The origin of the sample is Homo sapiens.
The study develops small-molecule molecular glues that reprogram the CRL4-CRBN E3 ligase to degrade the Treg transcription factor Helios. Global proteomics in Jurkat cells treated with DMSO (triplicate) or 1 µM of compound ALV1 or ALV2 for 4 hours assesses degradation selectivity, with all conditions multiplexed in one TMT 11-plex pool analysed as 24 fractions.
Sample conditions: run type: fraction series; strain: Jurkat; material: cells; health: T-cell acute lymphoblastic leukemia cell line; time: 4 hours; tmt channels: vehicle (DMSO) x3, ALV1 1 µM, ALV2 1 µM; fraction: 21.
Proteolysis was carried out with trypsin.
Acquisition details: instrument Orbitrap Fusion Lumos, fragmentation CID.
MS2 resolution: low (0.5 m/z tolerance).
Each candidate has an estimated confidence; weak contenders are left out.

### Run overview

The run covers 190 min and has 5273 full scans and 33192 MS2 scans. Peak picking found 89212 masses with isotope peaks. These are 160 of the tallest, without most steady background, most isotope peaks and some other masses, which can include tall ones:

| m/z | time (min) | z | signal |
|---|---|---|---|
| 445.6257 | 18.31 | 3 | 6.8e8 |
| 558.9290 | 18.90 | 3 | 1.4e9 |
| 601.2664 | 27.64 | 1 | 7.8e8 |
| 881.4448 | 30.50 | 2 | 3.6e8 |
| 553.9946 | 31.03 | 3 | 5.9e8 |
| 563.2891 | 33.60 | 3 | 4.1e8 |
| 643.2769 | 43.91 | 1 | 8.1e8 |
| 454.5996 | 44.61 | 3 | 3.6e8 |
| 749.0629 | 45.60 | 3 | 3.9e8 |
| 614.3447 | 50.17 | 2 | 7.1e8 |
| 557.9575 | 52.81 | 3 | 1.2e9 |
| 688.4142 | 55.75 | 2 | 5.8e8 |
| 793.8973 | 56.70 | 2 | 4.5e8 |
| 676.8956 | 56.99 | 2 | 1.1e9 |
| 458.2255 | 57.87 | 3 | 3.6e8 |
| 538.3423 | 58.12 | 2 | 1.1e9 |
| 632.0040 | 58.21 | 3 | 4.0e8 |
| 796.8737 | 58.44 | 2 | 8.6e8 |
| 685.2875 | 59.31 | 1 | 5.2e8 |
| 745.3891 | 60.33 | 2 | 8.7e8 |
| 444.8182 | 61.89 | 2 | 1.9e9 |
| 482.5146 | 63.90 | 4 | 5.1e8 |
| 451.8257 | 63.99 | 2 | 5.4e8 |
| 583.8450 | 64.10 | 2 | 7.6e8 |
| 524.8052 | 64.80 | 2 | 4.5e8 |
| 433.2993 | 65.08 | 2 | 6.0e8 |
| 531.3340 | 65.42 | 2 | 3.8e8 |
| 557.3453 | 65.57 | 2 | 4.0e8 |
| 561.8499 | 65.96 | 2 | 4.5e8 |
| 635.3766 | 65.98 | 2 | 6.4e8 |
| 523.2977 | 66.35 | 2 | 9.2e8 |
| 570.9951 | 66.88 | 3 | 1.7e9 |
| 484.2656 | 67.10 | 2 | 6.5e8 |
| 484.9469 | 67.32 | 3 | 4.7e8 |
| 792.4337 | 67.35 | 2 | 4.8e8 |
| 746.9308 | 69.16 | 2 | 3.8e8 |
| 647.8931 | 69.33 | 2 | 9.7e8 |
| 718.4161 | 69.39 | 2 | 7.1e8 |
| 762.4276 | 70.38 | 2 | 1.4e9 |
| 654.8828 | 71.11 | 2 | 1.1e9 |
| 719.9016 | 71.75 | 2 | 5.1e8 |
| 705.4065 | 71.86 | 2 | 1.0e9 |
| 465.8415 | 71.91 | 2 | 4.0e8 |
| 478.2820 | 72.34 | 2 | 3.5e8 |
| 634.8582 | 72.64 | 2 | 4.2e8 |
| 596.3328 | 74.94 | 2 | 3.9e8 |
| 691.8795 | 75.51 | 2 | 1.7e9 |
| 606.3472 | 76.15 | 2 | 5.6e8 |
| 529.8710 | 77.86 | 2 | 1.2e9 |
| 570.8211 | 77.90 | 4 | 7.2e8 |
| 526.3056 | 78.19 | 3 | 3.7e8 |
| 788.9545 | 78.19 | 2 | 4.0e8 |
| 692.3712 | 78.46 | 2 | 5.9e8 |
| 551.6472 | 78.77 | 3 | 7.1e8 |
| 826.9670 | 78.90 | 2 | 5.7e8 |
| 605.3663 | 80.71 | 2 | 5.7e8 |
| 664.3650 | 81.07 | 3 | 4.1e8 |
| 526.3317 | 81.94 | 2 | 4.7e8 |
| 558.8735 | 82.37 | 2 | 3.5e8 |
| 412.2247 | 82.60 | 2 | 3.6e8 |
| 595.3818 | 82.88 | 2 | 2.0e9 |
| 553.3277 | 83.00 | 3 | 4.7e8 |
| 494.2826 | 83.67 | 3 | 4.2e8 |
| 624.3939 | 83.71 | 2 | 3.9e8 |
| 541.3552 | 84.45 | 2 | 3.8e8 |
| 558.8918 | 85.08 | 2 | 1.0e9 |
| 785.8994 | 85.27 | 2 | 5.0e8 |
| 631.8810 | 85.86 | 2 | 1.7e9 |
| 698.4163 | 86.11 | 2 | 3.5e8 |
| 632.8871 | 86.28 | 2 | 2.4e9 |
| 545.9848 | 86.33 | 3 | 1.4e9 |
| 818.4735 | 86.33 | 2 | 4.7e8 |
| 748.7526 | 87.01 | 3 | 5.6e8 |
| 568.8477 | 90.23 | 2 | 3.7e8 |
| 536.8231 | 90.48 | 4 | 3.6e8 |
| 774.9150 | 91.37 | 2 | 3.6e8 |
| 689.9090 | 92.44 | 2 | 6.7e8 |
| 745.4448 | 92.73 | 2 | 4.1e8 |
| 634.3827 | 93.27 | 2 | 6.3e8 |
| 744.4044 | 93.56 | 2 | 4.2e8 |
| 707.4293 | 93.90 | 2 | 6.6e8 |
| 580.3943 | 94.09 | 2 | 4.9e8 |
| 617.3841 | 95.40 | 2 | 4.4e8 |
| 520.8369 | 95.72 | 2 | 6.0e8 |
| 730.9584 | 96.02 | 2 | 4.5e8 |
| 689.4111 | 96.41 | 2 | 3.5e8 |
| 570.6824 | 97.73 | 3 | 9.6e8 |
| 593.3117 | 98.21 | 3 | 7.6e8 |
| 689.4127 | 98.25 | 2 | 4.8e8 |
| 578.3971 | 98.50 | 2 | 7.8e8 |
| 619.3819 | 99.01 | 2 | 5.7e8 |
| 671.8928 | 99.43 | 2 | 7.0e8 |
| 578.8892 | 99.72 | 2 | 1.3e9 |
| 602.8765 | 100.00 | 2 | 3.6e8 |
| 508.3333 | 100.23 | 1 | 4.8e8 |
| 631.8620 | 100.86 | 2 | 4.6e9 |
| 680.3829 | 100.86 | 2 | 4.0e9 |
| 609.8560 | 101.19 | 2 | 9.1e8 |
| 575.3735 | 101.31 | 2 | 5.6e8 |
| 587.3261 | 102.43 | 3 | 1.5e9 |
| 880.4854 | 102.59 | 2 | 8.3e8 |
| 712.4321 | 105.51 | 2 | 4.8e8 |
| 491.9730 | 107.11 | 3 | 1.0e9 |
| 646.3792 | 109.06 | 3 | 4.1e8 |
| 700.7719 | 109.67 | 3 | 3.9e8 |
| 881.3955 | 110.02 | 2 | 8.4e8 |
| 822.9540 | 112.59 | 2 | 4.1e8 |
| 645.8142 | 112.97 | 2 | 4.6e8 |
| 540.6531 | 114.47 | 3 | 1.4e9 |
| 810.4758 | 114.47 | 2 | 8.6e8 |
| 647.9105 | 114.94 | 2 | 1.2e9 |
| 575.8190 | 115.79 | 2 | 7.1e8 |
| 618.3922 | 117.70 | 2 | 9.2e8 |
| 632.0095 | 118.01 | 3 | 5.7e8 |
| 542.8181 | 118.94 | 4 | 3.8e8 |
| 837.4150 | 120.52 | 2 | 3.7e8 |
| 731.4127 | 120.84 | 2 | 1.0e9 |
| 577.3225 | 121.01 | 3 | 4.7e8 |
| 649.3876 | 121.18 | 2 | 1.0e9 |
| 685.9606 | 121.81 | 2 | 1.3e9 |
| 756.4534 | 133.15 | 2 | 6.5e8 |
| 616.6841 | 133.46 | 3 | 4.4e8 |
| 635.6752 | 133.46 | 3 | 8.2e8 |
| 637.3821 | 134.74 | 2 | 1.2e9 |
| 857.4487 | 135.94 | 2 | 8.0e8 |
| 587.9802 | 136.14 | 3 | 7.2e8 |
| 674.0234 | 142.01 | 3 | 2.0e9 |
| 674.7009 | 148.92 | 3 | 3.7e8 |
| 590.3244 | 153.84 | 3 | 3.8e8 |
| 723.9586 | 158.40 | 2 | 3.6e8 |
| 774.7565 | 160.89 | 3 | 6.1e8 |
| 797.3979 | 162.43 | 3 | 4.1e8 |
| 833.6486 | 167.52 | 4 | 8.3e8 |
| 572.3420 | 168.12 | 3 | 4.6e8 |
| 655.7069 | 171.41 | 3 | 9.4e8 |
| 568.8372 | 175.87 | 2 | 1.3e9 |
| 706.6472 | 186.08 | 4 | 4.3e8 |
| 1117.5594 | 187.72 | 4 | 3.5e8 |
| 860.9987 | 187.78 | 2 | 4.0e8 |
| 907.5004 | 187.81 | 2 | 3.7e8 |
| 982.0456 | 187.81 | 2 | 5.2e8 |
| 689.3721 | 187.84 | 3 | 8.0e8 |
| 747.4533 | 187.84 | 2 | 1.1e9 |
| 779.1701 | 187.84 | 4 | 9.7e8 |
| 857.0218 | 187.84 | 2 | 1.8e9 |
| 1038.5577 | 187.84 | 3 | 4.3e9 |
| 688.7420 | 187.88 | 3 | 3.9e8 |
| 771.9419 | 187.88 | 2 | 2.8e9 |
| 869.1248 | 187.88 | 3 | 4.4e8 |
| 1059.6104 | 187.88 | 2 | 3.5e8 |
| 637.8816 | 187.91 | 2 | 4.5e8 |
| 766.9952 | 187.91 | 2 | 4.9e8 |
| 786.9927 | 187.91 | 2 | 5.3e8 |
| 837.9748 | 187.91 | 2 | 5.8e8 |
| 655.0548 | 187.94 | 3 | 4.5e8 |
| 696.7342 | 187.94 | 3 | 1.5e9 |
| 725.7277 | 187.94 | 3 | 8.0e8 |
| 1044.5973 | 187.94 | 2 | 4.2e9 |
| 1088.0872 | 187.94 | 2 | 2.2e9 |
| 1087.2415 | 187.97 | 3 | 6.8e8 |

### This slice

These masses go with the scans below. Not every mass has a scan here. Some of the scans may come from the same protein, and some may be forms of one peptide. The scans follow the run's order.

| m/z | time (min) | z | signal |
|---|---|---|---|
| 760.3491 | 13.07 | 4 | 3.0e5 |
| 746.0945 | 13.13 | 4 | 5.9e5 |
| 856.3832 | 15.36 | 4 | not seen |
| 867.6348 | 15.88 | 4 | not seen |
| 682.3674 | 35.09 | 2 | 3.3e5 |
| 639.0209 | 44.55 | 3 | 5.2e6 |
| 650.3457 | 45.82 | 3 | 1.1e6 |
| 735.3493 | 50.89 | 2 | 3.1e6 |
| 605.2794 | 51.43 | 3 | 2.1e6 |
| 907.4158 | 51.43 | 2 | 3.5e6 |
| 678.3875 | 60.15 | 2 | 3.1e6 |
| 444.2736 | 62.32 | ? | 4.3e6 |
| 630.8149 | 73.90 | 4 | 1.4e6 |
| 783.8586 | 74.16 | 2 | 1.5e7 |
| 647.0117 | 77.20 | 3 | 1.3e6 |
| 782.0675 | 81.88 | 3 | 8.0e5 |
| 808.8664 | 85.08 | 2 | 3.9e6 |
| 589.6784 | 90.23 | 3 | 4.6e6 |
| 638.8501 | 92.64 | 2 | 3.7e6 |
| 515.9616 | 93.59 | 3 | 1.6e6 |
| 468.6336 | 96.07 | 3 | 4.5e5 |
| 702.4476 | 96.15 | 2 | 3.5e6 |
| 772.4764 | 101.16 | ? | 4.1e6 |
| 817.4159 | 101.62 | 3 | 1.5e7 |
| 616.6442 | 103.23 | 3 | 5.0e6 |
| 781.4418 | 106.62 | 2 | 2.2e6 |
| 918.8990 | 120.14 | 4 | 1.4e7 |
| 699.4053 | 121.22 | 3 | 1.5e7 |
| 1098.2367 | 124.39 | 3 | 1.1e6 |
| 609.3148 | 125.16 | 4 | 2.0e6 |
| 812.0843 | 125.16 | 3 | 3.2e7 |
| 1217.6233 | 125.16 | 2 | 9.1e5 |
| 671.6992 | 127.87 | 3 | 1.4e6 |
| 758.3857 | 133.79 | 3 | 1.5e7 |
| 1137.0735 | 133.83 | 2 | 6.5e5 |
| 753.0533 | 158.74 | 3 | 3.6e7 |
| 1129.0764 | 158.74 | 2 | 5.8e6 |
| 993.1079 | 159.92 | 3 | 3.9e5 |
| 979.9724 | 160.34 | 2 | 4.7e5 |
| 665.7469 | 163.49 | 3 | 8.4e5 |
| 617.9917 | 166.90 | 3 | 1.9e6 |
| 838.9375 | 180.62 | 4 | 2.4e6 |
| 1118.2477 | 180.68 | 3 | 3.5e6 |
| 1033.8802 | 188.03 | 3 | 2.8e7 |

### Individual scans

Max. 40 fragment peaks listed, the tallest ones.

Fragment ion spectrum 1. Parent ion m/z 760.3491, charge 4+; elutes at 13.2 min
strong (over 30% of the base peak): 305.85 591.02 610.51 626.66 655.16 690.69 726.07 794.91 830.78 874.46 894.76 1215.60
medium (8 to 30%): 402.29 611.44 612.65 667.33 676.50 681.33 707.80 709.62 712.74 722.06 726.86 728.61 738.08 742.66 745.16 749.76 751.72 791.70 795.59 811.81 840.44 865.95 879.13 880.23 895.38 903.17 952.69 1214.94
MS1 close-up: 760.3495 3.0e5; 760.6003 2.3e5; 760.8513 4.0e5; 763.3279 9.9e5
Ion assignments:
610.51: y3 +PHK(tmt)
305.85: y3 2+
840.44: y5 +DD
738.08: y12 2+
794.91: y14 2+ +GG
830.78: y15 2+ +A
865.95: y16 2+ +A
894.76: y17 2+ +G
791.70: y27 3+
402.29: b2 +(tmt)-GD
667.33: b4 +QH
895.38: b8
591.02: b13 2+
626.66: b14 2+ +A
655.16: b15 2+ +G
690.69: b16 2+ +A
726.07: b17 2+ +A
811.81: b20 2+ +GGG
1214.94: b28 2+
709.62: y11 2+ or y23-H2O 3+
952.69: b24-H2O 2+ or b9
611.44: y3 M+1
Matches:
  (tmt)-GDQHGGGGGGGGGAGAAGGGGGGENYDDPHK(tmt): 90%
Source protein: Heterogeneous nuclear ribonucleoprotein L (HNRNPL, P14866)

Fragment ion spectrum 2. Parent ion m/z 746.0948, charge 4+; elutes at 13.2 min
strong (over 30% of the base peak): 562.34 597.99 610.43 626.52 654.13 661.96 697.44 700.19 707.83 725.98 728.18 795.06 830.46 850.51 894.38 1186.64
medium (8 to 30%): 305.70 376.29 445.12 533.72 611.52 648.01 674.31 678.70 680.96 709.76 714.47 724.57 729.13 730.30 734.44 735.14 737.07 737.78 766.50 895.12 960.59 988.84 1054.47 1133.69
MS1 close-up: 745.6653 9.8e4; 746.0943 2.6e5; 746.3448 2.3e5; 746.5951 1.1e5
Relative to scan 1, this peptide measures about 57.02 Da lighter. Recurring here: scan 1's y3, y12 2+, y14 2+, y15 2+ and y17 2+. Shifted by that mass, divided by the ion's charge: that scan's b13 2+ to 562.34 (b12 2+ here), b14 2+ to 597.99 (b13 2+ here), b15 2+ to 626.52 (b14 2+ here), b16 2+ to 661.96 (b15 2+ here), b17 2+ to 697.44 (b16 2+ here).
Ion assignments:
376.29: y1 +K(tmt)
610.43: y3 +PH
680.96: y10 2+
737.78: y12 2+ +GG
795.06: y14 2+ +GG
830.46: y15 2+ +A
894.38: y17 2+ +GA
734.44: y24 3+
724.57: b5
533.72: b11 2+
562.34: b12 2+ +G
597.99: b13 2+ +A
626.52: b14 2+ +G
661.96: b15 2+ +A
697.44: b16 2+ +A
725.98: b17 2+ +G
445.12: a2
305.70: b3 2+ or y3 2+
766.50: y13 2+ or y26-H2O 3+
1186.64: y27 2+ or b27 2+
611.52: y3 M+1
Matches:
  (tmt)-DQHGGGGGGGGGAGAAGGGGGGENYDDPHK(tmt): 99%
Source protein: Heterogeneous nuclear ribonucleoprotein L (HNRNPL, P14866)

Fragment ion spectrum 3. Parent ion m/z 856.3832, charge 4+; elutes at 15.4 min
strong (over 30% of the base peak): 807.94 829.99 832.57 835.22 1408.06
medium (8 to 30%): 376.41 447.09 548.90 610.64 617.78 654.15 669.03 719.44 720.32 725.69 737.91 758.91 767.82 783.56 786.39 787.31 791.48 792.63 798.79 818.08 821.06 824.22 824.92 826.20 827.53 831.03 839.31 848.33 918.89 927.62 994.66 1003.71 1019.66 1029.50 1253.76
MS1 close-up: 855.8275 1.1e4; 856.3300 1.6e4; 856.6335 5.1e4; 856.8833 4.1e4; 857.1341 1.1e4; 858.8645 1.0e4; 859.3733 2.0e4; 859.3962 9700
Ion assignments:
376.41: y1 +K(tmt)
610.64: y3 +PH
737.91: y12 2+
791.48: y27 3+
786.39: b6
669.03: b13 2+
994.66: b24-H2O 2+
725.69: b15 2+ or y4
1003.71: b24 2+ or y6
Matches:
  (tmt)-TDN(-nh3)AGDQHGGGGGGGGGAGAAGGGGGGENYDDPHK(tmt): 30%
  (tmt)-TDNAGDQHGGGGGGGGGAGAAGGGGGGEN(-nh3)YDDPHK(tmt): 5%
Source protein: Heterogeneous nuclear ribonucleoprotein L (HNRNPL, P14866), if the peptide is right

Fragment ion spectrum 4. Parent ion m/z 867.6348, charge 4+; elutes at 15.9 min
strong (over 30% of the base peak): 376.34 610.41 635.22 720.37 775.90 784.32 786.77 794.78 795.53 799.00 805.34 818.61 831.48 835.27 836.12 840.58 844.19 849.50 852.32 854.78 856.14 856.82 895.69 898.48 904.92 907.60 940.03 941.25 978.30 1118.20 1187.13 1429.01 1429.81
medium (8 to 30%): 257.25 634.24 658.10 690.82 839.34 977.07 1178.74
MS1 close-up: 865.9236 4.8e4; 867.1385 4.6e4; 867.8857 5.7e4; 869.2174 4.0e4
Ion assignments:
376.34: y1 +K(tmt)
257.25: y2 2+ +H
610.41: y3 +P
840.58: y5 +DD
831.48: b6
634.24: b11 2+
805.34: b17 2+
904.92: b20 2+ +AGA
Matches:
  (tmt)-T(fo)DNAGDQHGGGGGGGGGAGAAGGGGGGENYDDPHK(tmt): 35%
Source protein: Heterogeneous nuclear ribonucleoprotein L (HNRNPL, P14866), if the peptide is right

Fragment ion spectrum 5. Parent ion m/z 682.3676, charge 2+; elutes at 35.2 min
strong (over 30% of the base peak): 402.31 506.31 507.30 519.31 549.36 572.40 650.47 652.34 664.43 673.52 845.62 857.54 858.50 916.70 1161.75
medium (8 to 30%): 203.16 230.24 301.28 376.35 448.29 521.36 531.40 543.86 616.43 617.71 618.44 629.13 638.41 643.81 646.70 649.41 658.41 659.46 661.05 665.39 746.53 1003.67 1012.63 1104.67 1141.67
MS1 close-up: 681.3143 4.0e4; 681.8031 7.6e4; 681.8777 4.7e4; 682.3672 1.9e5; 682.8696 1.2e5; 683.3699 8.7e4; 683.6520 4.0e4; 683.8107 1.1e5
Ion assignments:
203.16: y2 +PS
448.29: y5 +STG
519.31: y6 +A
618.44: y7 +V
746.53: b6
845.62: b7 +V
916.70: b8 +A
1003.67: b9 +S
1104.67: b10 +T
1161.75: b11 +G
673.52: precursor-H2O 2+
Matches:
  (tmt)-TTTAAAVASTGPS: 99%
Source protein: Microtubule-associated protein 4 (MAP4, P27816)

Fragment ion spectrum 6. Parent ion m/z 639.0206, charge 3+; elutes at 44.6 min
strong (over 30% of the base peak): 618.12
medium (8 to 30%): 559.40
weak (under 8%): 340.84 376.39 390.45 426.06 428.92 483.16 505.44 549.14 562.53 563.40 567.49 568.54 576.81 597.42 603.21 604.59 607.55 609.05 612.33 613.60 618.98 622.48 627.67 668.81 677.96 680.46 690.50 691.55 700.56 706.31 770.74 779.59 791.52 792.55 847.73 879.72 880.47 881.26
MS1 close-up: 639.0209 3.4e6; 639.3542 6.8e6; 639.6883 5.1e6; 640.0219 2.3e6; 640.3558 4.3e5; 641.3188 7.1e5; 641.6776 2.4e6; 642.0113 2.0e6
Ion assignments:
376.39: y1 +K(tmt)
562.53: y3 +GE
690.50: y4 +Q
618.12: y9 2+
340.84: b4 2+
390.45: b5 2+ +V
426.06: b6 2+ +A
613.60: b9 2+ +NC(cam)T
691.55: y4 M+1
Matches:
  (tmt)-VTHLVANC(cam)TQGEK(tmt): 99%
Source protein: Protein ECT2 (ECT2, Q9H8V3)

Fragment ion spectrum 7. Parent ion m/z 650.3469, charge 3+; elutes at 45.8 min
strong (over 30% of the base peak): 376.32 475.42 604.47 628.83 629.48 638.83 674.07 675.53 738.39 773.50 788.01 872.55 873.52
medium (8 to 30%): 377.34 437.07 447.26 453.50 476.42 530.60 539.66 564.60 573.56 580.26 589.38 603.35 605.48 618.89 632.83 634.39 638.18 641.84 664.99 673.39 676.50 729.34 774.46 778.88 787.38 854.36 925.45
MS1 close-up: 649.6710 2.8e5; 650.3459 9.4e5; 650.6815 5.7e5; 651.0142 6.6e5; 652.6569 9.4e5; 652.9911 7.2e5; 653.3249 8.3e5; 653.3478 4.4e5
Ion assignments:
376.32: y1 +K(tmt)
475.42: y2 +V
604.47: y3 +E
675.53: y4 +A
453.50: y6 2+ +TE
539.66: y8 2+ +N(deam)G
638.83: y10 2+ +VV
773.50: b5
872.55: b6 +V
573.56: b9 2+ +N(deam)GT
628.83: b10-H2O 2+
377.34: y1 M+1
476.42: y2 M+1
605.48: y3 M+1
774.46: b5 M+1
Matches:
  (tmt)-NQDSVVN(deam)GTEAEVK(tmt): 80%
  (tmt)-N(deam)QDSVVNGTEAEVK(tmt): 5%
Source protein: Striatin (STRN, O43815)

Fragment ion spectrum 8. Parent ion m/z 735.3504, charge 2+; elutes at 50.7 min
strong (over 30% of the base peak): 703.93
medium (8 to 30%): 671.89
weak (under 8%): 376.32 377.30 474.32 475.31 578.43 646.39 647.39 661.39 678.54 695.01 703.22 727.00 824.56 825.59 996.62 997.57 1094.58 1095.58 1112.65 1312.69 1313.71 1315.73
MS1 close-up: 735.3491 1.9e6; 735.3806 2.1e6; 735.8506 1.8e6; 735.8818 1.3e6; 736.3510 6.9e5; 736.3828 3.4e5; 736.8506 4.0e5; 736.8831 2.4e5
Ion assignments:
376.32: y1 +K(tmt)
578.43: y3 +SD
Matches:
  (tmt)-EDGC(cam)NSSDK(tmt): 90%
Source protein: Transcriptional regulator ATRX (ATRX, P46100)

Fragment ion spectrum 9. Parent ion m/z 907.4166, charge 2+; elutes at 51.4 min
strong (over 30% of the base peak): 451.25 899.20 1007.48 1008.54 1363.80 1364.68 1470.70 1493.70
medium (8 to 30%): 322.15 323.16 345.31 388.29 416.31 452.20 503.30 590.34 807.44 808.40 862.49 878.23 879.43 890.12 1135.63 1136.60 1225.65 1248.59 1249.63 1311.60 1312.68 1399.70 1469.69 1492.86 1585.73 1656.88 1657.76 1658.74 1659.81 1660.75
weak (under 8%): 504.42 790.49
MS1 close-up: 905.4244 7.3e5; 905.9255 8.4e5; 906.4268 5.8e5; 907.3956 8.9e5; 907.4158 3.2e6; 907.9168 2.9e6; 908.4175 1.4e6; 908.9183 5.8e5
Ion assignments:
322.15: y2 +FR
451.25: y3 +E
807.44: y6 +QLD
1311.60: y10
1469.69: y12 +AS
345.31: b1 +(tmt)-D
416.31: b2 +A
503.30: b3 +S
590.34: b4 +S
1007.48: b7 +C(cam)QE
1135.63: b8 +Q
1248.59: b9 +L
1363.80: b10 +D
790.49: y6-NH3
388.29: a2
452.20: y3 M+1
Matches:
  (tmt)-DASSC(cam)QEQLDEFR: 99%
Source protein: Microtubule-actin cross-linking factor 1, isoforms 1/2/3/4/5 (MACF1, Q9UPN3)

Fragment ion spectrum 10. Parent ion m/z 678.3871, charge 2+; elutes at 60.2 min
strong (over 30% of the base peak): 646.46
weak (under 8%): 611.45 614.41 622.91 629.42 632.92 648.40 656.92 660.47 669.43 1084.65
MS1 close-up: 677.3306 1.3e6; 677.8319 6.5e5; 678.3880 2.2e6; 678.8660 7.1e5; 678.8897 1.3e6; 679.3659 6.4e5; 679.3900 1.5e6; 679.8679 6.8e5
Ion assignments:
1084.65: b9
669.43: precursor-H2O 2+
Matches:
  (tmt)-GPLAM(ox)GLAQPR: 60%
Source protein: DNA-binding protein REPIN1 (REPIN1, Q9BWE0), if the peptide is right

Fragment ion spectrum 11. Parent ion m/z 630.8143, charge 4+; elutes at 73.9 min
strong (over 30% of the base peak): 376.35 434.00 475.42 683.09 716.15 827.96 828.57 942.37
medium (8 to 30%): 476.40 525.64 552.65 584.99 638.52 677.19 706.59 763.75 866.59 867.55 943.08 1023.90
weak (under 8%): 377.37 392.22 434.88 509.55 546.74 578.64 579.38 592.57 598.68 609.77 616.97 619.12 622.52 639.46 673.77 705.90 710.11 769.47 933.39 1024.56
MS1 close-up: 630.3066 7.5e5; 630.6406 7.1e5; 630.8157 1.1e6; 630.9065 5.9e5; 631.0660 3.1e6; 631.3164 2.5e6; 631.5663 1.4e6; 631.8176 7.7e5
Ion assignments:
376.35: y1 +K(tmt)
475.42: y2 +V
638.52: y3 +Y
769.47: y4 +M
866.59: y5 +P
828.57: y12 2+
525.64: b9 2+
705.90: b12 2+ +SNC(cam)
763.75: b13 2+ +D
827.96: b14 2+ +E
552.65: b14 3+
584.99: b15 3+ +P
942.37: b16 2+ +M
1023.90: b17 2+ +Y
683.09: b17 3+
716.15: b18 3+ +V
616.97: b11-H2O 2+
377.37: y1 M+1
476.40: y2 M+1
639.46: y3 M+1
867.55: y5 M+1
Matches:
  RQAHLC(cam)VLASNC(cam)DEPMYVK(tmt): 99%
Source protein: Small ribosomal subunit protein eS12 (RPS12, P25398)

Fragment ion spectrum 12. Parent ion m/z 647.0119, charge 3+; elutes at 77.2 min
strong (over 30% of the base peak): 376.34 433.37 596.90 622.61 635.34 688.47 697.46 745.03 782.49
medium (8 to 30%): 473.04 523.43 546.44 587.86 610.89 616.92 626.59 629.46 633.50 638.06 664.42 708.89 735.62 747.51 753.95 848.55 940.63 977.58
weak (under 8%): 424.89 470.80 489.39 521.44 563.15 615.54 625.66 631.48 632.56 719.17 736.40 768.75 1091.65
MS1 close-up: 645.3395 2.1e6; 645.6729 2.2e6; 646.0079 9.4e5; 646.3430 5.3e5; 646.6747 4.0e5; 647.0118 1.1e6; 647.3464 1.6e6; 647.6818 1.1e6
Ion assignments:
376.34: y1 +K(tmt)
433.37: y2 +G
633.50: y4 +SL
747.51: y5 +N
768.75: y12 2+
977.58: b7
489.39: b7 2+
596.90: b9 2+ +NT
697.46: b11 2+ +NS
753.95: b12 2+ +L
782.49: b13 2+ +G
615.54: y4-H2O
473.04: y7-H2O 2+
587.86: b9-H2O 2+
688.47: b11-H2O 2+
745.03: b12-H2O 2+
848.55: y6 or b6
Matches:
  (tmt)-SSAEMIENTNSLGK(tmt): 99%
Source protein: Zinc finger MYM-type protein 4 (ZMYM4, Q5VZL5)

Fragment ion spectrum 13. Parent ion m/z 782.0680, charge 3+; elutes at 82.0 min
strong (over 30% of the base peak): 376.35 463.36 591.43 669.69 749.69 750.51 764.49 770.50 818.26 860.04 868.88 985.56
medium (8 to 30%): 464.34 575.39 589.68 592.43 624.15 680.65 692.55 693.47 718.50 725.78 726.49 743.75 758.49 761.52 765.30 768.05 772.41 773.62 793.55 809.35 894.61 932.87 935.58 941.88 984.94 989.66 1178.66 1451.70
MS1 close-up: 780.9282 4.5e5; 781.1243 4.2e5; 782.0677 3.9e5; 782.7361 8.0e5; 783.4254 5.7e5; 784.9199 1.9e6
Ion assignments:
376.35: y1 +K(tmt)
463.36: y2 +S
591.43: y3 +Q
692.55: y4 +T
793.55: y5 +T
894.61: y6 +T
935.58: b6
589.68: b8 2+ +NQ
669.69: b9 2+ +C(cam)
725.78: b10 2+ +L
941.88: b14 2+
989.66: y7-H2O
575.39: y8-H2O 2+
464.34: y2 M+1
592.43: y3 M+1
Matches:
  (tmt)-EGYNELNQC(cam)LTTTQSK(tmt): 99%
Source protein: Zinc finger protein 431 (ZNF431, Q8TF32)

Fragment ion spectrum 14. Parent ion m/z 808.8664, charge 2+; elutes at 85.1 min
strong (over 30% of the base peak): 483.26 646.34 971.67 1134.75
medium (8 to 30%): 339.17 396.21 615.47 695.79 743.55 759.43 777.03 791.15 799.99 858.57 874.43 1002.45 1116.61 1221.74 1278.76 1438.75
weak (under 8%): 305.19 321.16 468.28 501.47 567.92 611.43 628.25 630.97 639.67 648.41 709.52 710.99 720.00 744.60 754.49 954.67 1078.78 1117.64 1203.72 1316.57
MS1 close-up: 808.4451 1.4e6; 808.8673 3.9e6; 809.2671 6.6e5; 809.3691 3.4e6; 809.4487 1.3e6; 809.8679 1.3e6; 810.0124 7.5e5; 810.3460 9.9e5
Ion assignments:
339.17: y2 +C(cam)C(cam)
396.21: y3 +G
483.26: y4 +S
646.34: y5 +Y
759.43: y6 +I
874.43: y7 +D
1002.45: y9 +GA
1116.61: y10 +N
1316.57: y12 +SL
501.47: b3 +(tmt)-ASL
615.47: b4 +N
743.55: b6 +GA
858.57: b7 +D
971.67: b8 +I
1134.75: b9 +Y
1221.74: b10 +S
1278.76: b11 +G
1438.75: b12 +C(cam)
321.16: y2-H2O
628.25: y5-H2O
954.67: b8-NH3
1203.72: b10-H2O
799.99: precursor-H2O 2+
744.60: b6 M+1
Matches:
  (tmt)-ASLNGADIYSGC(cam)C(cam): 99%
Source protein: Heterogeneous nuclear ribonucleoprotein L (HNRNPL, P14866)

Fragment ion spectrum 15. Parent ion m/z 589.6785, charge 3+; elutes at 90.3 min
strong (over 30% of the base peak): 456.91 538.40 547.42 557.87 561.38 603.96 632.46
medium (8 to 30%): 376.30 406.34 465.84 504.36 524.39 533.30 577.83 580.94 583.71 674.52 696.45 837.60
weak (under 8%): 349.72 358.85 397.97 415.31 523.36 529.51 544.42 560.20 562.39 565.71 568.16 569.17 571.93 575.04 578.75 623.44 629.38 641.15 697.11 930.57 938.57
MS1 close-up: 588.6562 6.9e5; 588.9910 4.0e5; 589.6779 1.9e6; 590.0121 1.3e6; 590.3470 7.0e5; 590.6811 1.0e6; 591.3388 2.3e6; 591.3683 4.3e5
Ion assignments:
376.30: y1 +K(tmt)
504.36: y2 +Q
561.38: y3 +G
674.52: y4 +L
837.60: y5 +Y
938.57: y6 +T
629.38: b3 +(tmt)-VYH
358.85: b4 2+ +S
415.31: b5 2+ +L
930.57: b6 +T
465.84: b6 2+
547.42: b7 2+ +Y
603.96: b8 2+ +L
632.46: b9 2+ +G
696.45: b10 2+ +Q
544.42: y3-NH3
406.34: b5-H2O 2+
456.91: b6-H2O 2+
538.40: b7-H2O 2+
623.44: b9-H2O 2+
583.71: precursor-H2O 3+
562.39: y3 M+1
Matches:
  (tmt)-VYHSLTYLGQK(tmt): 99%
Source protein: KICSTOR subunit 2 (KICS2, Q96MD2)

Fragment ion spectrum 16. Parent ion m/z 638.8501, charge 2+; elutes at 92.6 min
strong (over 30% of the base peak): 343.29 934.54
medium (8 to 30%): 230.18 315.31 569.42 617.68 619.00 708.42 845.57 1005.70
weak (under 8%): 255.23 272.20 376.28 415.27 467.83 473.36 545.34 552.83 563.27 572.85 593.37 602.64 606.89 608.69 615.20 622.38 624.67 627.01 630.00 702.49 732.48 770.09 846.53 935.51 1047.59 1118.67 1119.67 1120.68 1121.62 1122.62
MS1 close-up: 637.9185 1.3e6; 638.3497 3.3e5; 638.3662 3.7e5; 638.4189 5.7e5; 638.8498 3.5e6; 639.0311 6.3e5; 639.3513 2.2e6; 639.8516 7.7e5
Ion assignments:
272.20: y2 +PR
545.34: y4 +IC(cam)
708.42: y5 +Y
934.54: y7 +PE
467.83: y7 2+
343.29: b1 +(tmt)-L
569.42: b3 +PE
732.48: b4 +Y
845.57: b5 +I
1005.70: b6 +C(cam)
255.23: y2-NH3
415.27: y3-NH3
315.31: a1
630.00: precursor-H2O 2+
846.53: b5 M+1
935.51: y7 M+1
Matches:
  (tmt)-LPEYIC(cam)PR: 99%
Source protein: E3 ubiquitin-protein ligase RNF115 (RNF115, Q9Y4L5)

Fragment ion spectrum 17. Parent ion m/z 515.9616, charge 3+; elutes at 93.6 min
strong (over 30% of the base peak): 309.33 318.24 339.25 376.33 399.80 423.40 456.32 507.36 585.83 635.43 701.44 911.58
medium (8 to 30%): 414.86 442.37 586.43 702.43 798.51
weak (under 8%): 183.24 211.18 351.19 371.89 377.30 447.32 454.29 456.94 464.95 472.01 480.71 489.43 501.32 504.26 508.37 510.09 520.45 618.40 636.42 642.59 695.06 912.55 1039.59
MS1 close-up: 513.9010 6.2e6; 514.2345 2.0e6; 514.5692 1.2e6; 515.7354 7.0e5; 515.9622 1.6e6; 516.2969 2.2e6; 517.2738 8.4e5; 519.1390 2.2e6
Ion assignments:
376.33: y1 +K(tmt)
507.36: y2 +M
635.43: y3 +Q
318.24: y3 2+
423.40: y5 2+ +PL
480.71: y6 2+ +D
586.43: b3 +(tmt)-EQV
701.44: b4 +D
351.19: b4 2+
798.51: b5 +P
399.80: b5 2+
911.58: b6 +L
456.32: b6 2+
1039.59: b7 +Q
520.45: b7 2+
585.83: b8 2+ +M
489.43: y2-H2O
618.40: y3-NH3
472.01: y6-H2O 2+
447.32: b6-H2O 2+
510.09: precursor-H2O 3+
377.30: y1 M+1
508.37: y2 M+1
636.42: y3 M+1
702.43: b4 M+1
912.55: b6 M+1
Matches:
  (tmt)-EQVDPLQMK(tmt): 99%
Source protein: Microtubule-actin cross-linking factor 1, isoforms 1/2/3/4/5 (MACF1, Q9UPN3)

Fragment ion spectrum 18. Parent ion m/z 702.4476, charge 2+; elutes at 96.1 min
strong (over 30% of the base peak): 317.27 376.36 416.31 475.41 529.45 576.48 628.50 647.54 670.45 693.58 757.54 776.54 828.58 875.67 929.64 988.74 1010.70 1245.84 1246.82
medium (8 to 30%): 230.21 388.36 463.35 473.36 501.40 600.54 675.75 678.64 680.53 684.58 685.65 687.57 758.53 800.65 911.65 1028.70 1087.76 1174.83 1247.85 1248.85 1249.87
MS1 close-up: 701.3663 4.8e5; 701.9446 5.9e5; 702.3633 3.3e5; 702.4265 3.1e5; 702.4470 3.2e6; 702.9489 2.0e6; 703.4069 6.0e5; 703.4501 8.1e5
Ion assignments:
376.36: y1 +K(tmt)
475.41: y2 +V
576.48: y3 +T
647.54: y4 +A
776.54: y5 +E
875.67: y6 +V
988.74: y7 +L
1087.76: y8 +V
317.27: b1 +(tmt)-S
416.31: b2 +V
529.45: b3 +L
628.50: b4 +V
757.54: b5 +E
828.58: b6 +A
929.64: b7 +T
1028.70: b8 +V
911.65: b7-H2O
1010.70: b8-H2O
388.36: a2
501.40: a3
600.54: a4
693.58: precursor-H2O 2+
Matches:
  (tmt)-SVLVEATVK(tmt): 99%
Source protein: SH3 domain-binding protein 5 (SH3BP5, O60239)

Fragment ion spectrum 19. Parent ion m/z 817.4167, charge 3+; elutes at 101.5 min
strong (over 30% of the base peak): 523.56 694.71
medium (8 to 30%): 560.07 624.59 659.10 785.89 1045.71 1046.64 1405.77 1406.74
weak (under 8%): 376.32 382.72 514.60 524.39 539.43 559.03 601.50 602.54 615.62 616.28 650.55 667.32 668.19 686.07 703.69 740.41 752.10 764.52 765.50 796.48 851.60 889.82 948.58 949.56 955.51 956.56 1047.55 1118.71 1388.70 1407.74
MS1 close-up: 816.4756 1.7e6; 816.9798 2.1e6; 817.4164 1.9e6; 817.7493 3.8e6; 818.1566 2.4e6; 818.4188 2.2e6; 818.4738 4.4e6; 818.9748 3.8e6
Ion assignments:
376.32: y1 +K(tmt)
539.43: y2 +Y
764.52: y4 +PQ
948.58: y6 +PS
1045.71: y7 +P
523.56: y7 2+
740.41: b4
955.51: b6 +TN
560.07: b7 2+ +Y
624.59: b8 2+ +E
668.19: b9 2+ +S
1405.77: b10 +A
703.69: b10 2+
650.55: y3-NH3
615.62: b8-H2O 2+
659.10: b9-H2O 2+
694.71: b10-H2O 2+
765.50: y4 M+1
949.56: y6 M+1
956.56: b6 M+1
Matches:
  (tmt)-SYLM(ox)TNYESAPPSPQYK(tmt): 99%
Source protein: Gamma-glutamylcyclotransferase (GGCT, O75223)

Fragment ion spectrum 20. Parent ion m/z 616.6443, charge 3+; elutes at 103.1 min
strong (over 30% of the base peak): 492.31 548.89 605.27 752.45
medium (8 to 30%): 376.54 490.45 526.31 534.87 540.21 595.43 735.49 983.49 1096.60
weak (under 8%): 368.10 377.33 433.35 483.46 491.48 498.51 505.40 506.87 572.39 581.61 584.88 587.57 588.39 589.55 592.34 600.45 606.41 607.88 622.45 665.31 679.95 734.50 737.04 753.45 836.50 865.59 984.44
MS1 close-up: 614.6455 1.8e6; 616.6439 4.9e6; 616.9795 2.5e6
Ion assignments:
490.45: y2 +NK(tmt)
605.27: y3 +D
752.45: y4 +F
865.59: y5 +I
433.35: y5 2+
506.87: y6 2+ +M(ox)
592.34: y8 2+ +GN
505.40: b2 +(tmt)-FQ
665.31: b3 +C(cam)
836.50: b5 +GN
983.49: b6 +M(ox)
492.31: b6 2+
1096.60: b7 +I
548.89: b7 2+
622.45: b8 2+ +F
679.95: b9 2+ +D
588.39: y3-NH3
734.50: y4-H2O
735.49: y4-NH3
376.54: y1 or y4 2+
540.21: b7-H2O 2+ or b7-NH3 2+
491.48: y2 M+1
606.41: y3 M+1
753.45: y4 M+1
984.44: b6 M+1
Matches:
  (tmt)-FQC(cam)GNM(ox)IFDNK(tmt): 99%
Source protein: Receptor-type tyrosine-protein phosphatase C (PTPRC, P08575)

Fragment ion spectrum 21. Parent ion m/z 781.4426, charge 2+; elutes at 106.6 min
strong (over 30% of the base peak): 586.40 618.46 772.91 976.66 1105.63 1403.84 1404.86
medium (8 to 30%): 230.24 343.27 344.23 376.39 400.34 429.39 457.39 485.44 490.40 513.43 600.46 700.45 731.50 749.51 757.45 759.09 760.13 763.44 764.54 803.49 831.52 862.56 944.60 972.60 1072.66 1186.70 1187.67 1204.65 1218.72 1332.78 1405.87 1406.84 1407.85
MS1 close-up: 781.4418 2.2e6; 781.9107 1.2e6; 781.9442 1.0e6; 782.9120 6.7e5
Ion assignments:
376.39: y1 +K(tmt)
490.40: y2 +N
618.46: y3 +Q
731.50: y4 +L
862.56: y5 +M
976.66: y6 +N
1105.63: y7 +E
1218.72: y8 +I
344.23: b1 +(tmt)-N
457.39: b2 +I
586.40: b3 +E
700.45: b4 +N
831.52: b5 +M
944.60: b6 +L
1072.66: b7 +Q
1186.70: b8 +N
600.46: y3-H2O
429.39: a2
803.49: a5
772.91: precursor-H2O 2+
1187.67: b8 M+1
Matches:
  (tmt)-NIENMLQNK(tmt): 99%
Source protein: Transcription initiation factor TFIID subunit 1-like (TAF1L, Q8IZX4) (or a close relative)

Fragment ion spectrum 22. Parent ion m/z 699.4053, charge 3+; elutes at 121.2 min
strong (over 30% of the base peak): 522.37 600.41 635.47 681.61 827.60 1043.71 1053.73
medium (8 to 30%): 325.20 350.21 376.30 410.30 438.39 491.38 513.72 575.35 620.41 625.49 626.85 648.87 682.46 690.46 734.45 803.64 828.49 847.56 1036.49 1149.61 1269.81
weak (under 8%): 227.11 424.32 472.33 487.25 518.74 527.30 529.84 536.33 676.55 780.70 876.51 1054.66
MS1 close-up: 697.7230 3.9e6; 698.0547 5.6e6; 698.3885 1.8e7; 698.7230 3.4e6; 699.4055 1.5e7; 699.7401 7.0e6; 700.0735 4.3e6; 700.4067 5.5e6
Ion assignments:
376.30: y1 +K(tmt)
491.38: y2 +D
620.41: y3 +E
734.45: y4 +N
847.56: y5 +L
424.32: y5 2+
1043.71: y7 +PV
522.37: y7 2+
1269.81: y9 +PE
635.47: y9 2+
487.25: b3 +(tmt)-GTV
600.41: b4 +I
827.60: b6 +VQ
1053.73: b8 +PE
527.30: b8 2+
625.49: b10 2+ +PV
803.64: b13 2+ +LNE
690.46: y10-H2O 2+
681.61: b5-H2O or b11 2+
828.49: b6 M+1
1054.66: b8 M+1
Matches:
  (tmt)-GTVIVQPEPVLNEDK(tmt): 99%
Source protein: Transcriptional regulator ATRX (ATRX, P46100)

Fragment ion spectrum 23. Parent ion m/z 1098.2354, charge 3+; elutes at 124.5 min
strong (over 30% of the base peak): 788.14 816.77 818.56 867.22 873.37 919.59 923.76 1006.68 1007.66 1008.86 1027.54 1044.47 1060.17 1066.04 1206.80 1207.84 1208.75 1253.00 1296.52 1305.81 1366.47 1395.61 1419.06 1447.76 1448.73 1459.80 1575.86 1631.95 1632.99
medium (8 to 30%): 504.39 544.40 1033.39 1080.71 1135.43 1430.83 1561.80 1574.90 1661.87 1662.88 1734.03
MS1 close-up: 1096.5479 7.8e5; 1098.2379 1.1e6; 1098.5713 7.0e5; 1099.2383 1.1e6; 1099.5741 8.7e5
Ion assignments:
504.39: y2 +QK(tmt)
818.56: y5 +SQV
919.59: y6 +T
1006.68: y7 +S
1206.80: y9 +SL
1305.81: y10 +V
1574.90: y13 +PGD
788.14: y13 2+
1631.95: y14 +G
816.77: y14 2+
867.22: y15 2+ +T
923.76: y16 2+ +L
1447.76: b13
1661.87: b15 +LT
1044.47: b20 2+
1395.61: b27 2+
1430.83: b13-NH3
1007.66: y7 M+1
1207.84: y9 M+1
1448.73: b13 M+1
1575.86: y13 M+1
1632.99: y14 M+1
1662.88: b15 M+1
Matches:
  QQHEQLNEAAQGILTGPGDVSLSTSQVQK(tmt): 90%
Source protein: Microtubule-actin cross-linking factor 1, isoforms 1/2/3/4/5 (MACF1, Q9UPN3)

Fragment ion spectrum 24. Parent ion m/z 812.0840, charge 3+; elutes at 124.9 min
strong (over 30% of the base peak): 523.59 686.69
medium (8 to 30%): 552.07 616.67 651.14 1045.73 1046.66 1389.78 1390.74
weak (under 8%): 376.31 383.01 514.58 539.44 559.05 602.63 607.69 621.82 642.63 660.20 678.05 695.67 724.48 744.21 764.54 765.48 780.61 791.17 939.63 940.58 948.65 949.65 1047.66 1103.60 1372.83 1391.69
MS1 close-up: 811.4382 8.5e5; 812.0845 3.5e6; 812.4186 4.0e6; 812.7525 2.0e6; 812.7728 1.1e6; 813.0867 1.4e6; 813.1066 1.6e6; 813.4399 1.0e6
Relative to scan 19, the neutral mass is about 16.00 Da lighter. Recurring here: that scan's y2, y4, y6, y7 and y7 2+. Shifted by that mass, divided by the ion's charge: scan 19's b4 to 724.48, b7 2+ to 552.07, b8 2+ to 616.67, b9 2+ to 660.20, b10 to 1389.78.
Ion assignments:
539.44: y2 +YK(tmt)
764.54: y4 +PQ
383.01: y4 2+
948.65: y6 +PS
1045.73: y7 +P
523.59: y7 2+
559.05: y8 2+ +A
724.48: b4
552.07: b7 2+ +TNY
616.67: b8 2+ +E
660.20: b9 2+ +S
1389.78: b10 +A
695.67: b10 2+
651.14: b9-H2O 2+
686.69: b10-H2O 2+
765.48: y4 M+1
949.65: y6 M+1
Matches:
  (tmt)-SYLMTNYESAPPSPQYK(tmt): 99%
Source protein: Gamma-glutamylcyclotransferase (GGCT, O75223)

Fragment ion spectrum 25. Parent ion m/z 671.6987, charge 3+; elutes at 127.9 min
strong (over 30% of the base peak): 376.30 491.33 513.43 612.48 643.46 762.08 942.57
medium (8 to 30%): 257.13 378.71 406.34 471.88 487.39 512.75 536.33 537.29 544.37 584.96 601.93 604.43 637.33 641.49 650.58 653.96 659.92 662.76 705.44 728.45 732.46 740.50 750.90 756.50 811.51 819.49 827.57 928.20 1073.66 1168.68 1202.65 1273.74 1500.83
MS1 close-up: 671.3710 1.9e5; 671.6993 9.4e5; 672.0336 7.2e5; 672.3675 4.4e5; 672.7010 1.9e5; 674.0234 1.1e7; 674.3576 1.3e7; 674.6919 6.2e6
Ion assignments:
376.30: y1 +K(tmt)
513.43: y2 +H
257.13: y2 2+
612.48: y3 +V
740.50: y4 +Q
811.51: y5 +A
406.34: y5 2+
536.33: y7 2+ +ME
544.37: b3 +(tmt)-DAQ
643.46: b4 +V
756.50: b5 +I
827.57: b6 +A
942.57: b7 +D
471.88: b7 2+
1073.66: b8 +M
1202.65: b9 +E
601.93: b9 2+
1273.74: b10 +A
637.33: b10 2+
1500.83: b12 +QV
750.90: b12 2+
819.49: b13 2+ +H
1168.68: y8-H2O
584.96: y8-H2O 2+
Matches:
  (tmt)-DAQVIADMEAQVHK(tmt): 99%
Source protein: Centrosomal protein of 112 kDa (CEP112, Q8N8E3)

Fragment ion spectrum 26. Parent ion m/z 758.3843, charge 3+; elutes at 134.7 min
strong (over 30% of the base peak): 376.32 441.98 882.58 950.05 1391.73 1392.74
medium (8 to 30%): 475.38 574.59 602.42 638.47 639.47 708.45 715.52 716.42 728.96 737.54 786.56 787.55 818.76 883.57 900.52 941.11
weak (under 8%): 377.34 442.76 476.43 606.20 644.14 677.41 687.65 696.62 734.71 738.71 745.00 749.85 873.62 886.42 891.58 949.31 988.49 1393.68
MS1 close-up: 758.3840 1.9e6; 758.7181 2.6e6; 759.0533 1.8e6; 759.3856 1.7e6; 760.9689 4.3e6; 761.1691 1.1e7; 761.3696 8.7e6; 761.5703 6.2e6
Against scan 11, this peptide measures about 247.10 Da lighter. The peaks in common include scan 11's y1, y2 and y3. Shifted by that mass, divided by the ion's charge: that scan's b16 2+ to 818.76 (b12 2+ here).
Ion assignments:
376.32: y1 +K(tmt)
475.38: y2 +V
638.47: y3 +Y
882.58: y5 +PM(ox)
441.98: y5 2+
644.14: y8 2+ +C(cam)DE
602.42: b3 +(tmt)-LC(cam)V
715.52: b4 +L
786.56: b5 +A
873.62: b6 +S
574.59: b8 2+ +NC(cam)
1391.73: b10 +DE
696.62: b10 2+
818.76: b12 2+ +PM(ox)
377.34: y1 M+1
476.43: y2 M+1
639.47: y3 M+1
787.55: b5 M+1
Matches:
  (tmt)-LC(cam)VLASNC(cam)DEPM(ox)YVK(tmt): 99%
Source protein: Small ribosomal subunit protein eS12 (RPS12, P25398)

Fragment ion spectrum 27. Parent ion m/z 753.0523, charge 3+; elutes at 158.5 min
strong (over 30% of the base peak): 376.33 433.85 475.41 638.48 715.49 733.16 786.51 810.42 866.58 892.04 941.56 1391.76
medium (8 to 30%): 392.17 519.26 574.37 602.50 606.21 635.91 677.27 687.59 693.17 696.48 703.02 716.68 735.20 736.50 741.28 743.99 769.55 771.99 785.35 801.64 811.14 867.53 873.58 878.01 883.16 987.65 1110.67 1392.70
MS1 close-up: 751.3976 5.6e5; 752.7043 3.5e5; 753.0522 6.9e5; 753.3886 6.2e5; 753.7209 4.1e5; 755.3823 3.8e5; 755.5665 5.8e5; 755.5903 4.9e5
Compared with scan 26, this peptide measures about 16.00 Da lighter. The peaks in common include scan 26's b4, b5, b6, b10, b10 2+, y1, y2 and y3. Moved by the same mass, divided by the ion's charge: that scan's b12 2+ to 810.42, y5 to 866.58, y5 2+ to 433.85, y8 2+ to 635.91.
Ion assignments:
376.33: y1 +K(tmt)
475.41: y2 +V
638.48: y3 +Y
769.55: y4 +M
866.58: y5 +P
433.85: y5 2+
1110.67: y7 +DE
635.91: y8 2+ +C(cam)
693.17: y9 2+ +N
736.50: y10 2+ +S
771.99: y11 2+ +A
878.01: y13 2+ +VL
602.50: b3 +(tmt)-LC(cam)V
715.49: b4 +L
786.51: b5 +A
873.58: b6 +S
987.65: b7 +N
1391.76: b10 +C(cam)DE
696.48: b10 2+
810.42: b12 2+ +PM
892.04: b13 2+ +Y
941.56: b14 2+ +V
801.64: b12-H2O 2+
883.16: b13-H2O 2+
574.37: b8 2+ or a3
687.59: b10-H2O 2+ or a4
716.68: b4 M+1
867.53: y5 M+1
1392.70: b10 M+1
Matches:
  (tmt)-LC(cam)VLASNC(cam)DEPMYVK(tmt): 99%
Source protein: Small ribosomal subunit protein eS12 (RPS12, P25398)

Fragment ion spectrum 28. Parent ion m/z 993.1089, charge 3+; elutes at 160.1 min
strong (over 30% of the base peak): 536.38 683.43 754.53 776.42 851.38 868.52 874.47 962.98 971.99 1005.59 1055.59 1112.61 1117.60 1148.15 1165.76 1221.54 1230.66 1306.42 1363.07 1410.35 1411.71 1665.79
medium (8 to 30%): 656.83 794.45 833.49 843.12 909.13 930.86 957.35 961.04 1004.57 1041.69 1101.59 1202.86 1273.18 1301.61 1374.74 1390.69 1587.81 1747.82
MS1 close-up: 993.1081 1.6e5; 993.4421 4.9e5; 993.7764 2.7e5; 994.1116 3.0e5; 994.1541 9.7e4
Ion assignments:
536.38: y2 +C(cam)K(tmt)
683.43: y3 +F
754.53: y4 +A
868.52: y5 +N
1005.59: y6 +H
656.83: y8 2+ +FC(cam)
1587.81: y10 +C(cam)D
794.45: y10 2+
1747.82: y11 +C(cam)
874.47: y11 2+
930.86: y12 2+ +I
1101.59: y16 2+
776.42: b4
833.49: b5 +G
1004.57: b7 +GN
1117.60: b8 +L
1230.66: b9 +I
1390.69: b10 +C(cam)
1665.79: b12 +C(cam)D
1055.59: b15 2+ +FC(cam)H
1112.61: b16 2+ +N
1148.15: b17 2+ +A
1221.54: b18 2+ +F
1301.61: b19 2+ +C(cam)
1165.76: y7 or y17 2+
Matches:
  (tmt)-WC(cam)AEGGNLIC(cam)C(cam)DFC(cam)HNAFC(cam)K(tmt): 99%
Source protein: Transcriptional regulator ATRX (ATRX, P46100)

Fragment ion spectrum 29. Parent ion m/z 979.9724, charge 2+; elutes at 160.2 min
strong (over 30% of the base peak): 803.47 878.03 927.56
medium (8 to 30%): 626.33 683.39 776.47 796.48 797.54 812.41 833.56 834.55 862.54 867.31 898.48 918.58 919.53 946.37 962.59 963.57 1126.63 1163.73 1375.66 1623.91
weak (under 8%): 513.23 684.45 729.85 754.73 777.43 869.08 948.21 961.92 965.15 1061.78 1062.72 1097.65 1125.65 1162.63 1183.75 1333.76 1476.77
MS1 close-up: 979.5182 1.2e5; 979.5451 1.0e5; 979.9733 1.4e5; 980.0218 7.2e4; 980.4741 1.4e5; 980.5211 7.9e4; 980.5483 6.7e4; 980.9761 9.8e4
Ion assignments:
1097.65: y11
862.54: b5
1375.66: b11
1476.77: b12 +T
1623.91: b13 +F
Matches:
  (tmt)-FVEEQGPNSSATFMVS: 90%
Source protein: Gem-associated protein 4 (GEMIN4, P57678)

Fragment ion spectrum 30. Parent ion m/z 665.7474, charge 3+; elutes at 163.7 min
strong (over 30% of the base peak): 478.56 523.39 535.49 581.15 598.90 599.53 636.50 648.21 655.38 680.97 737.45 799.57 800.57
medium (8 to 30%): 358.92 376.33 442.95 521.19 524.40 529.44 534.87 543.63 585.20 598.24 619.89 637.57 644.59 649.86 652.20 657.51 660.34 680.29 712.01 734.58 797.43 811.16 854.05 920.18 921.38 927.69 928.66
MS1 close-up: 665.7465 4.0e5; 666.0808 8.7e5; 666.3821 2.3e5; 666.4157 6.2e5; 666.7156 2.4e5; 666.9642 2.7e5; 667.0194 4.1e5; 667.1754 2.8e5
Ion assignments:
376.33: y1 +K(tmt)
523.39: y2 +F
636.50: y3 +I
799.57: y4 +Y
927.69: y5 +Q
521.19: y6 2+ +L
358.92: b2 2+ +(tmt)-K(tmt)E
442.95: b4 2+ +PA
478.56: b5 2+ +A
534.87: b6 2+ +L
598.90: b7 2+ +Q
737.45: b9 2+ +YI
524.40: y2 M+1
637.57: y3 M+1
Matches:
  (tmt)-K(tmt)EPAALQYIFK(tmt): 99%
Source protein: Serine/threonine-protein phosphatase 2A regulatory subunit B'' subunit gamma (PPP2R3C, Q969Q6)

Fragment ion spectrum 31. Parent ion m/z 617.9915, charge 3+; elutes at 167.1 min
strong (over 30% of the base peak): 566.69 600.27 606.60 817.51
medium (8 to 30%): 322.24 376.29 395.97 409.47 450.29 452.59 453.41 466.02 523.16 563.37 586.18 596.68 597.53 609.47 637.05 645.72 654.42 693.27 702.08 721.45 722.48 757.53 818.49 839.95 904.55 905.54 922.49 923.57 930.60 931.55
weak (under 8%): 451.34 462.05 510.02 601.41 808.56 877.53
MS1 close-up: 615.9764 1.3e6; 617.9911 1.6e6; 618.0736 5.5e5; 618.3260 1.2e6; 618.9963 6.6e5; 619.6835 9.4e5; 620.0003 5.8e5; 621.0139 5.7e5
Ion assignments:
322.24: y2 +FR
563.37: y4 +LQ
721.45: y6 +GT
808.56: y7 +S
922.49: y8 +N
462.05: y8 2+
600.27: y10 2+ +YI
654.42: b4
817.51: b5 +Y
930.60: b6 +I
523.16: b7 2+ +N
566.69: b8 2+ +S
904.55: y8-H2O
905.54: y8-NH3
450.29: y3 or b2
702.08: y12 2+ or b11 2+
Matches:
  (tmt)-YGGFYINSGTLQFR: 99%
Source protein: Ubinuclein-1 (UBN1, Q9NPG3)

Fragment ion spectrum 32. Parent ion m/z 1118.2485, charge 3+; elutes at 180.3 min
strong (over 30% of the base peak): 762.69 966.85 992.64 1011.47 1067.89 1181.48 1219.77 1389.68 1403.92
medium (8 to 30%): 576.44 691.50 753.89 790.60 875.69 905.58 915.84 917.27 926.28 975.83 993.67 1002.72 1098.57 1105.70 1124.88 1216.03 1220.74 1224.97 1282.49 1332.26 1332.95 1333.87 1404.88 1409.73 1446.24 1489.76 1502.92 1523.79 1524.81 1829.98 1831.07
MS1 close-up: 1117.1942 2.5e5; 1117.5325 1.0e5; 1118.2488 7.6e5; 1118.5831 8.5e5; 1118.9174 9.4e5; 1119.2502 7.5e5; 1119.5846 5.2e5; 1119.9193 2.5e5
Ion assignments:
576.44: y3 +LSK(tmt)
691.50: y4 +D
790.60: y5 +V
905.58: y6 +D
992.64: y7 +S
1105.70: y8 +L
1219.77: y9 +N
1332.95: y10 +I
1403.92: y11 +A
1502.92: y12 +V
1829.98: y15 +PET
915.84: y15 2+
1098.57: b8
1409.73: b11 +PTL
1523.79: b12 +N
762.69: b12 2+
875.69: b14 2+ +PE
926.28: b15 2+ +T
975.83: b16 2+ +V
1067.89: b18 2+ +AI
1124.88: b19 2+ +N
1181.48: b20 2+ +L
1224.97: b21 2+ +S
1282.49: b22 2+ +D
917.27: b15-H2O 2+
1011.47: b7 or b17 2+
993.67: y7 M+1
1220.74: y9 M+1
1333.87: y10 M+1
1404.88: y11 M+1
1524.81: b12 M+1
Matches:
  (tmt)-ENQGSHESPTLNPETVAINLSDVDLSK(tmt): 99%
Source protein: Tumor necrosis factor receptor superfamily member 6 (FAS, P25445)

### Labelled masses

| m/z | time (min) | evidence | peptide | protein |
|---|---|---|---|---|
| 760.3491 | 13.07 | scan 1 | (tmt)-GDQHGGGGGGGGGAGAAGGGGGGENYDDPHK(tmt) | HNRNPL |
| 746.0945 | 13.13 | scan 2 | (tmt)-DQHGGGGGGGGGAGAAGGGGGGENYDDPHK(tmt) | HNRNPL |
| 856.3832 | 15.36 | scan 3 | (tmt)-TDN(-nh3)AGDQHGGGGGGGGGAGAAGGGGGGENYDDPHK(tmt) (only a guess) | HNRNPL, if the peptide is right |
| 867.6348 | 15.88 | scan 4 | (tmt)-T(fo)DNAGDQHGGGGGGGGGAGAAGGGGGGENYDDPHK(tmt) (only a guess) | HNRNPL, if the peptide is right |
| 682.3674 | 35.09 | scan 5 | (tmt)-TTTAAAVASTGPS | MAP4 |
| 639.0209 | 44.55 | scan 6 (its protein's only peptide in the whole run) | (tmt)-VTHLVANC(cam)TQGEK(tmt) | ECT2 (rests on one peptide) |
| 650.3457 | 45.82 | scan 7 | (tmt)-NQDSVVN(deam)GTEAEVK(tmt) (site uncertain) | STRN |
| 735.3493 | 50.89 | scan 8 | (tmt)-EDGC(cam)NSSDK(tmt) | ATRX |
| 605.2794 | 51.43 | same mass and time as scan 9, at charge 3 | (tmt)-DASSC(cam)QEQLDEFR | MACF1 |
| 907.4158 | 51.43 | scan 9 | (tmt)-DASSC(cam)QEQLDEFR | MACF1 |
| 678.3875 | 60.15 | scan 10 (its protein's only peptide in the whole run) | (tmt)-GPLAM(ox)GLAQPR (uncertain) | REPIN1, if the peptide is right (rests on one peptide) |
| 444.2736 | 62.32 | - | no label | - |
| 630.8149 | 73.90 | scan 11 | RQAHLC(cam)VLASNC(cam)DEPMYVK(tmt) | RPS12 |
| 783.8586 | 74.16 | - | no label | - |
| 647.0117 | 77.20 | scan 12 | (tmt)-SSAEMIENTNSLGK(tmt) | ZMYM4 |
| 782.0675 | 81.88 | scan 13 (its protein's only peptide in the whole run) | (tmt)-EGYNELNQC(cam)LTTTQSK(tmt) | ZNF431 (rests on one peptide) |
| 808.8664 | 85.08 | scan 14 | (tmt)-ASLNGADIYSGC(cam)C(cam) | HNRNPL |
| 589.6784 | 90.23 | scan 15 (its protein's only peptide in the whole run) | (tmt)-VYHSLTYLGQK(tmt) | KICS2 (rests on one peptide) |
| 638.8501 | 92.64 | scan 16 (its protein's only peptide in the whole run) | (tmt)-LPEYIC(cam)PR | RNF115 (rests on one peptide) |
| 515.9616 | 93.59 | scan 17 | (tmt)-EQVDPLQMK(tmt) | MACF1 |
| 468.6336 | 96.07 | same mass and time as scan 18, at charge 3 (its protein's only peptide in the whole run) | (tmt)-SVLVEATVK(tmt) | SH3BP5 (rests on one peptide) |
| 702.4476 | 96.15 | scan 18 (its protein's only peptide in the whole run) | (tmt)-SVLVEATVK(tmt) | SH3BP5 (rests on one peptide) |
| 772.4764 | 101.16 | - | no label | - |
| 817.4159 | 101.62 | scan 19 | (tmt)-SYLM(ox)TNYESAPPSPQYK(tmt) | GGCT |
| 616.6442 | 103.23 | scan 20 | (tmt)-FQC(cam)GNM(ox)IFDNK(tmt) | PTPRC |
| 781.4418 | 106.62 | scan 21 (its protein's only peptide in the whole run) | (tmt)-NIENMLQNK(tmt) | TAF1L (or a close relative) (rests on one peptide) |
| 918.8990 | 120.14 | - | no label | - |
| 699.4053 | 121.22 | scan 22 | (tmt)-GTVIVQPEPVLNEDK(tmt) | ATRX |
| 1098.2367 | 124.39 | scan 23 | QQHEQLNEAAQGILTGPGDVSLSTSQVQK(tmt) | MACF1 |
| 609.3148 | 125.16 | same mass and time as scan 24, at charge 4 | (tmt)-SYLMTNYESAPPSPQYK(tmt) | GGCT |
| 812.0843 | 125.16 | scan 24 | (tmt)-SYLMTNYESAPPSPQYK(tmt) | GGCT |
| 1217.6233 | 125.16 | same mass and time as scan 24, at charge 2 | (tmt)-SYLMTNYESAPPSPQYK(tmt) | GGCT |
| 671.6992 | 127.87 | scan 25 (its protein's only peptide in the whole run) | (tmt)-DAQVIADMEAQVHK(tmt) | CEP112 (rests on one peptide) |
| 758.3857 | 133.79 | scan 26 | (tmt)-LC(cam)VLASNC(cam)DEPM(ox)YVK(tmt) | RPS12 |
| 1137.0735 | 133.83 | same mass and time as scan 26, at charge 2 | (tmt)-LC(cam)VLASNC(cam)DEPM(ox)YVK(tmt) | RPS12 |
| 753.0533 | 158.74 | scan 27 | (tmt)-LC(cam)VLASNC(cam)DEPMYVK(tmt) | RPS12 |
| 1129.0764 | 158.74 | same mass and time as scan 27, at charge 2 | (tmt)-LC(cam)VLASNC(cam)DEPMYVK(tmt) | RPS12 |
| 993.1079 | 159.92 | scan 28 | (tmt)-WC(cam)AEGGNLIC(cam)C(cam)DFC(cam)HNAFC(cam)K(tmt) | ATRX |
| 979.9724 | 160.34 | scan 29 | (tmt)-FVEEQGPNSSATFMVS | GEMIN4 |
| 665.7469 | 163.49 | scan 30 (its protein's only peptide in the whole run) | (tmt)-K(tmt)EPAALQYIFK(tmt) | PPP2R3C (rests on one peptide) |
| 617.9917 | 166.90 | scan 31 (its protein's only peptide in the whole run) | (tmt)-YGGFYINSGTLQFR | UBN1 (rests on one peptide) |
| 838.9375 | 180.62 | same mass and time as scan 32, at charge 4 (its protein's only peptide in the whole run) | (tmt)-ENQGSHESPTLNPETVAINLSDVDLSK(tmt) | FAS (rests on one peptide) |
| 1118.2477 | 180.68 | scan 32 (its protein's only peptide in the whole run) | (tmt)-ENQGSHESPTLNPETVAINLSDVDLSK(tmt) | FAS (rests on one peptide) |
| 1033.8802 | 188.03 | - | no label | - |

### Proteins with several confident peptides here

- Scans 1, 2 and 14: 3 peptides of Heterogeneous nuclear ribonucleoprotein L (HNRNPL, P14866). These scans cover residues 67-97 and 249-261 of its 589 residues. Scans 3 and 4 may belong here too.
- Scans 8, 22 and 28: 3 peptides of Transcriptional regulator ATRX (ATRX, P46100). These scans cover residues 124-138, 222-241 and 1119-1127 of its 2492 residues.
- Scans 9, 17 and 23: 3 peptides of Microtubule-actin cross-linking factor 1, isoforms 1/2/3/4/5 (MACF1, Q9UPN3). These scans cover residues 4321-4333, 4632-4660 and 5282-5290 of its 7388 residues.
- Scans 11, 26 and 27: 2 peptides of Small ribosomal subunit protein eS12 (RPS12, P25398). These scans cover residues 45-63 of its 132 residues.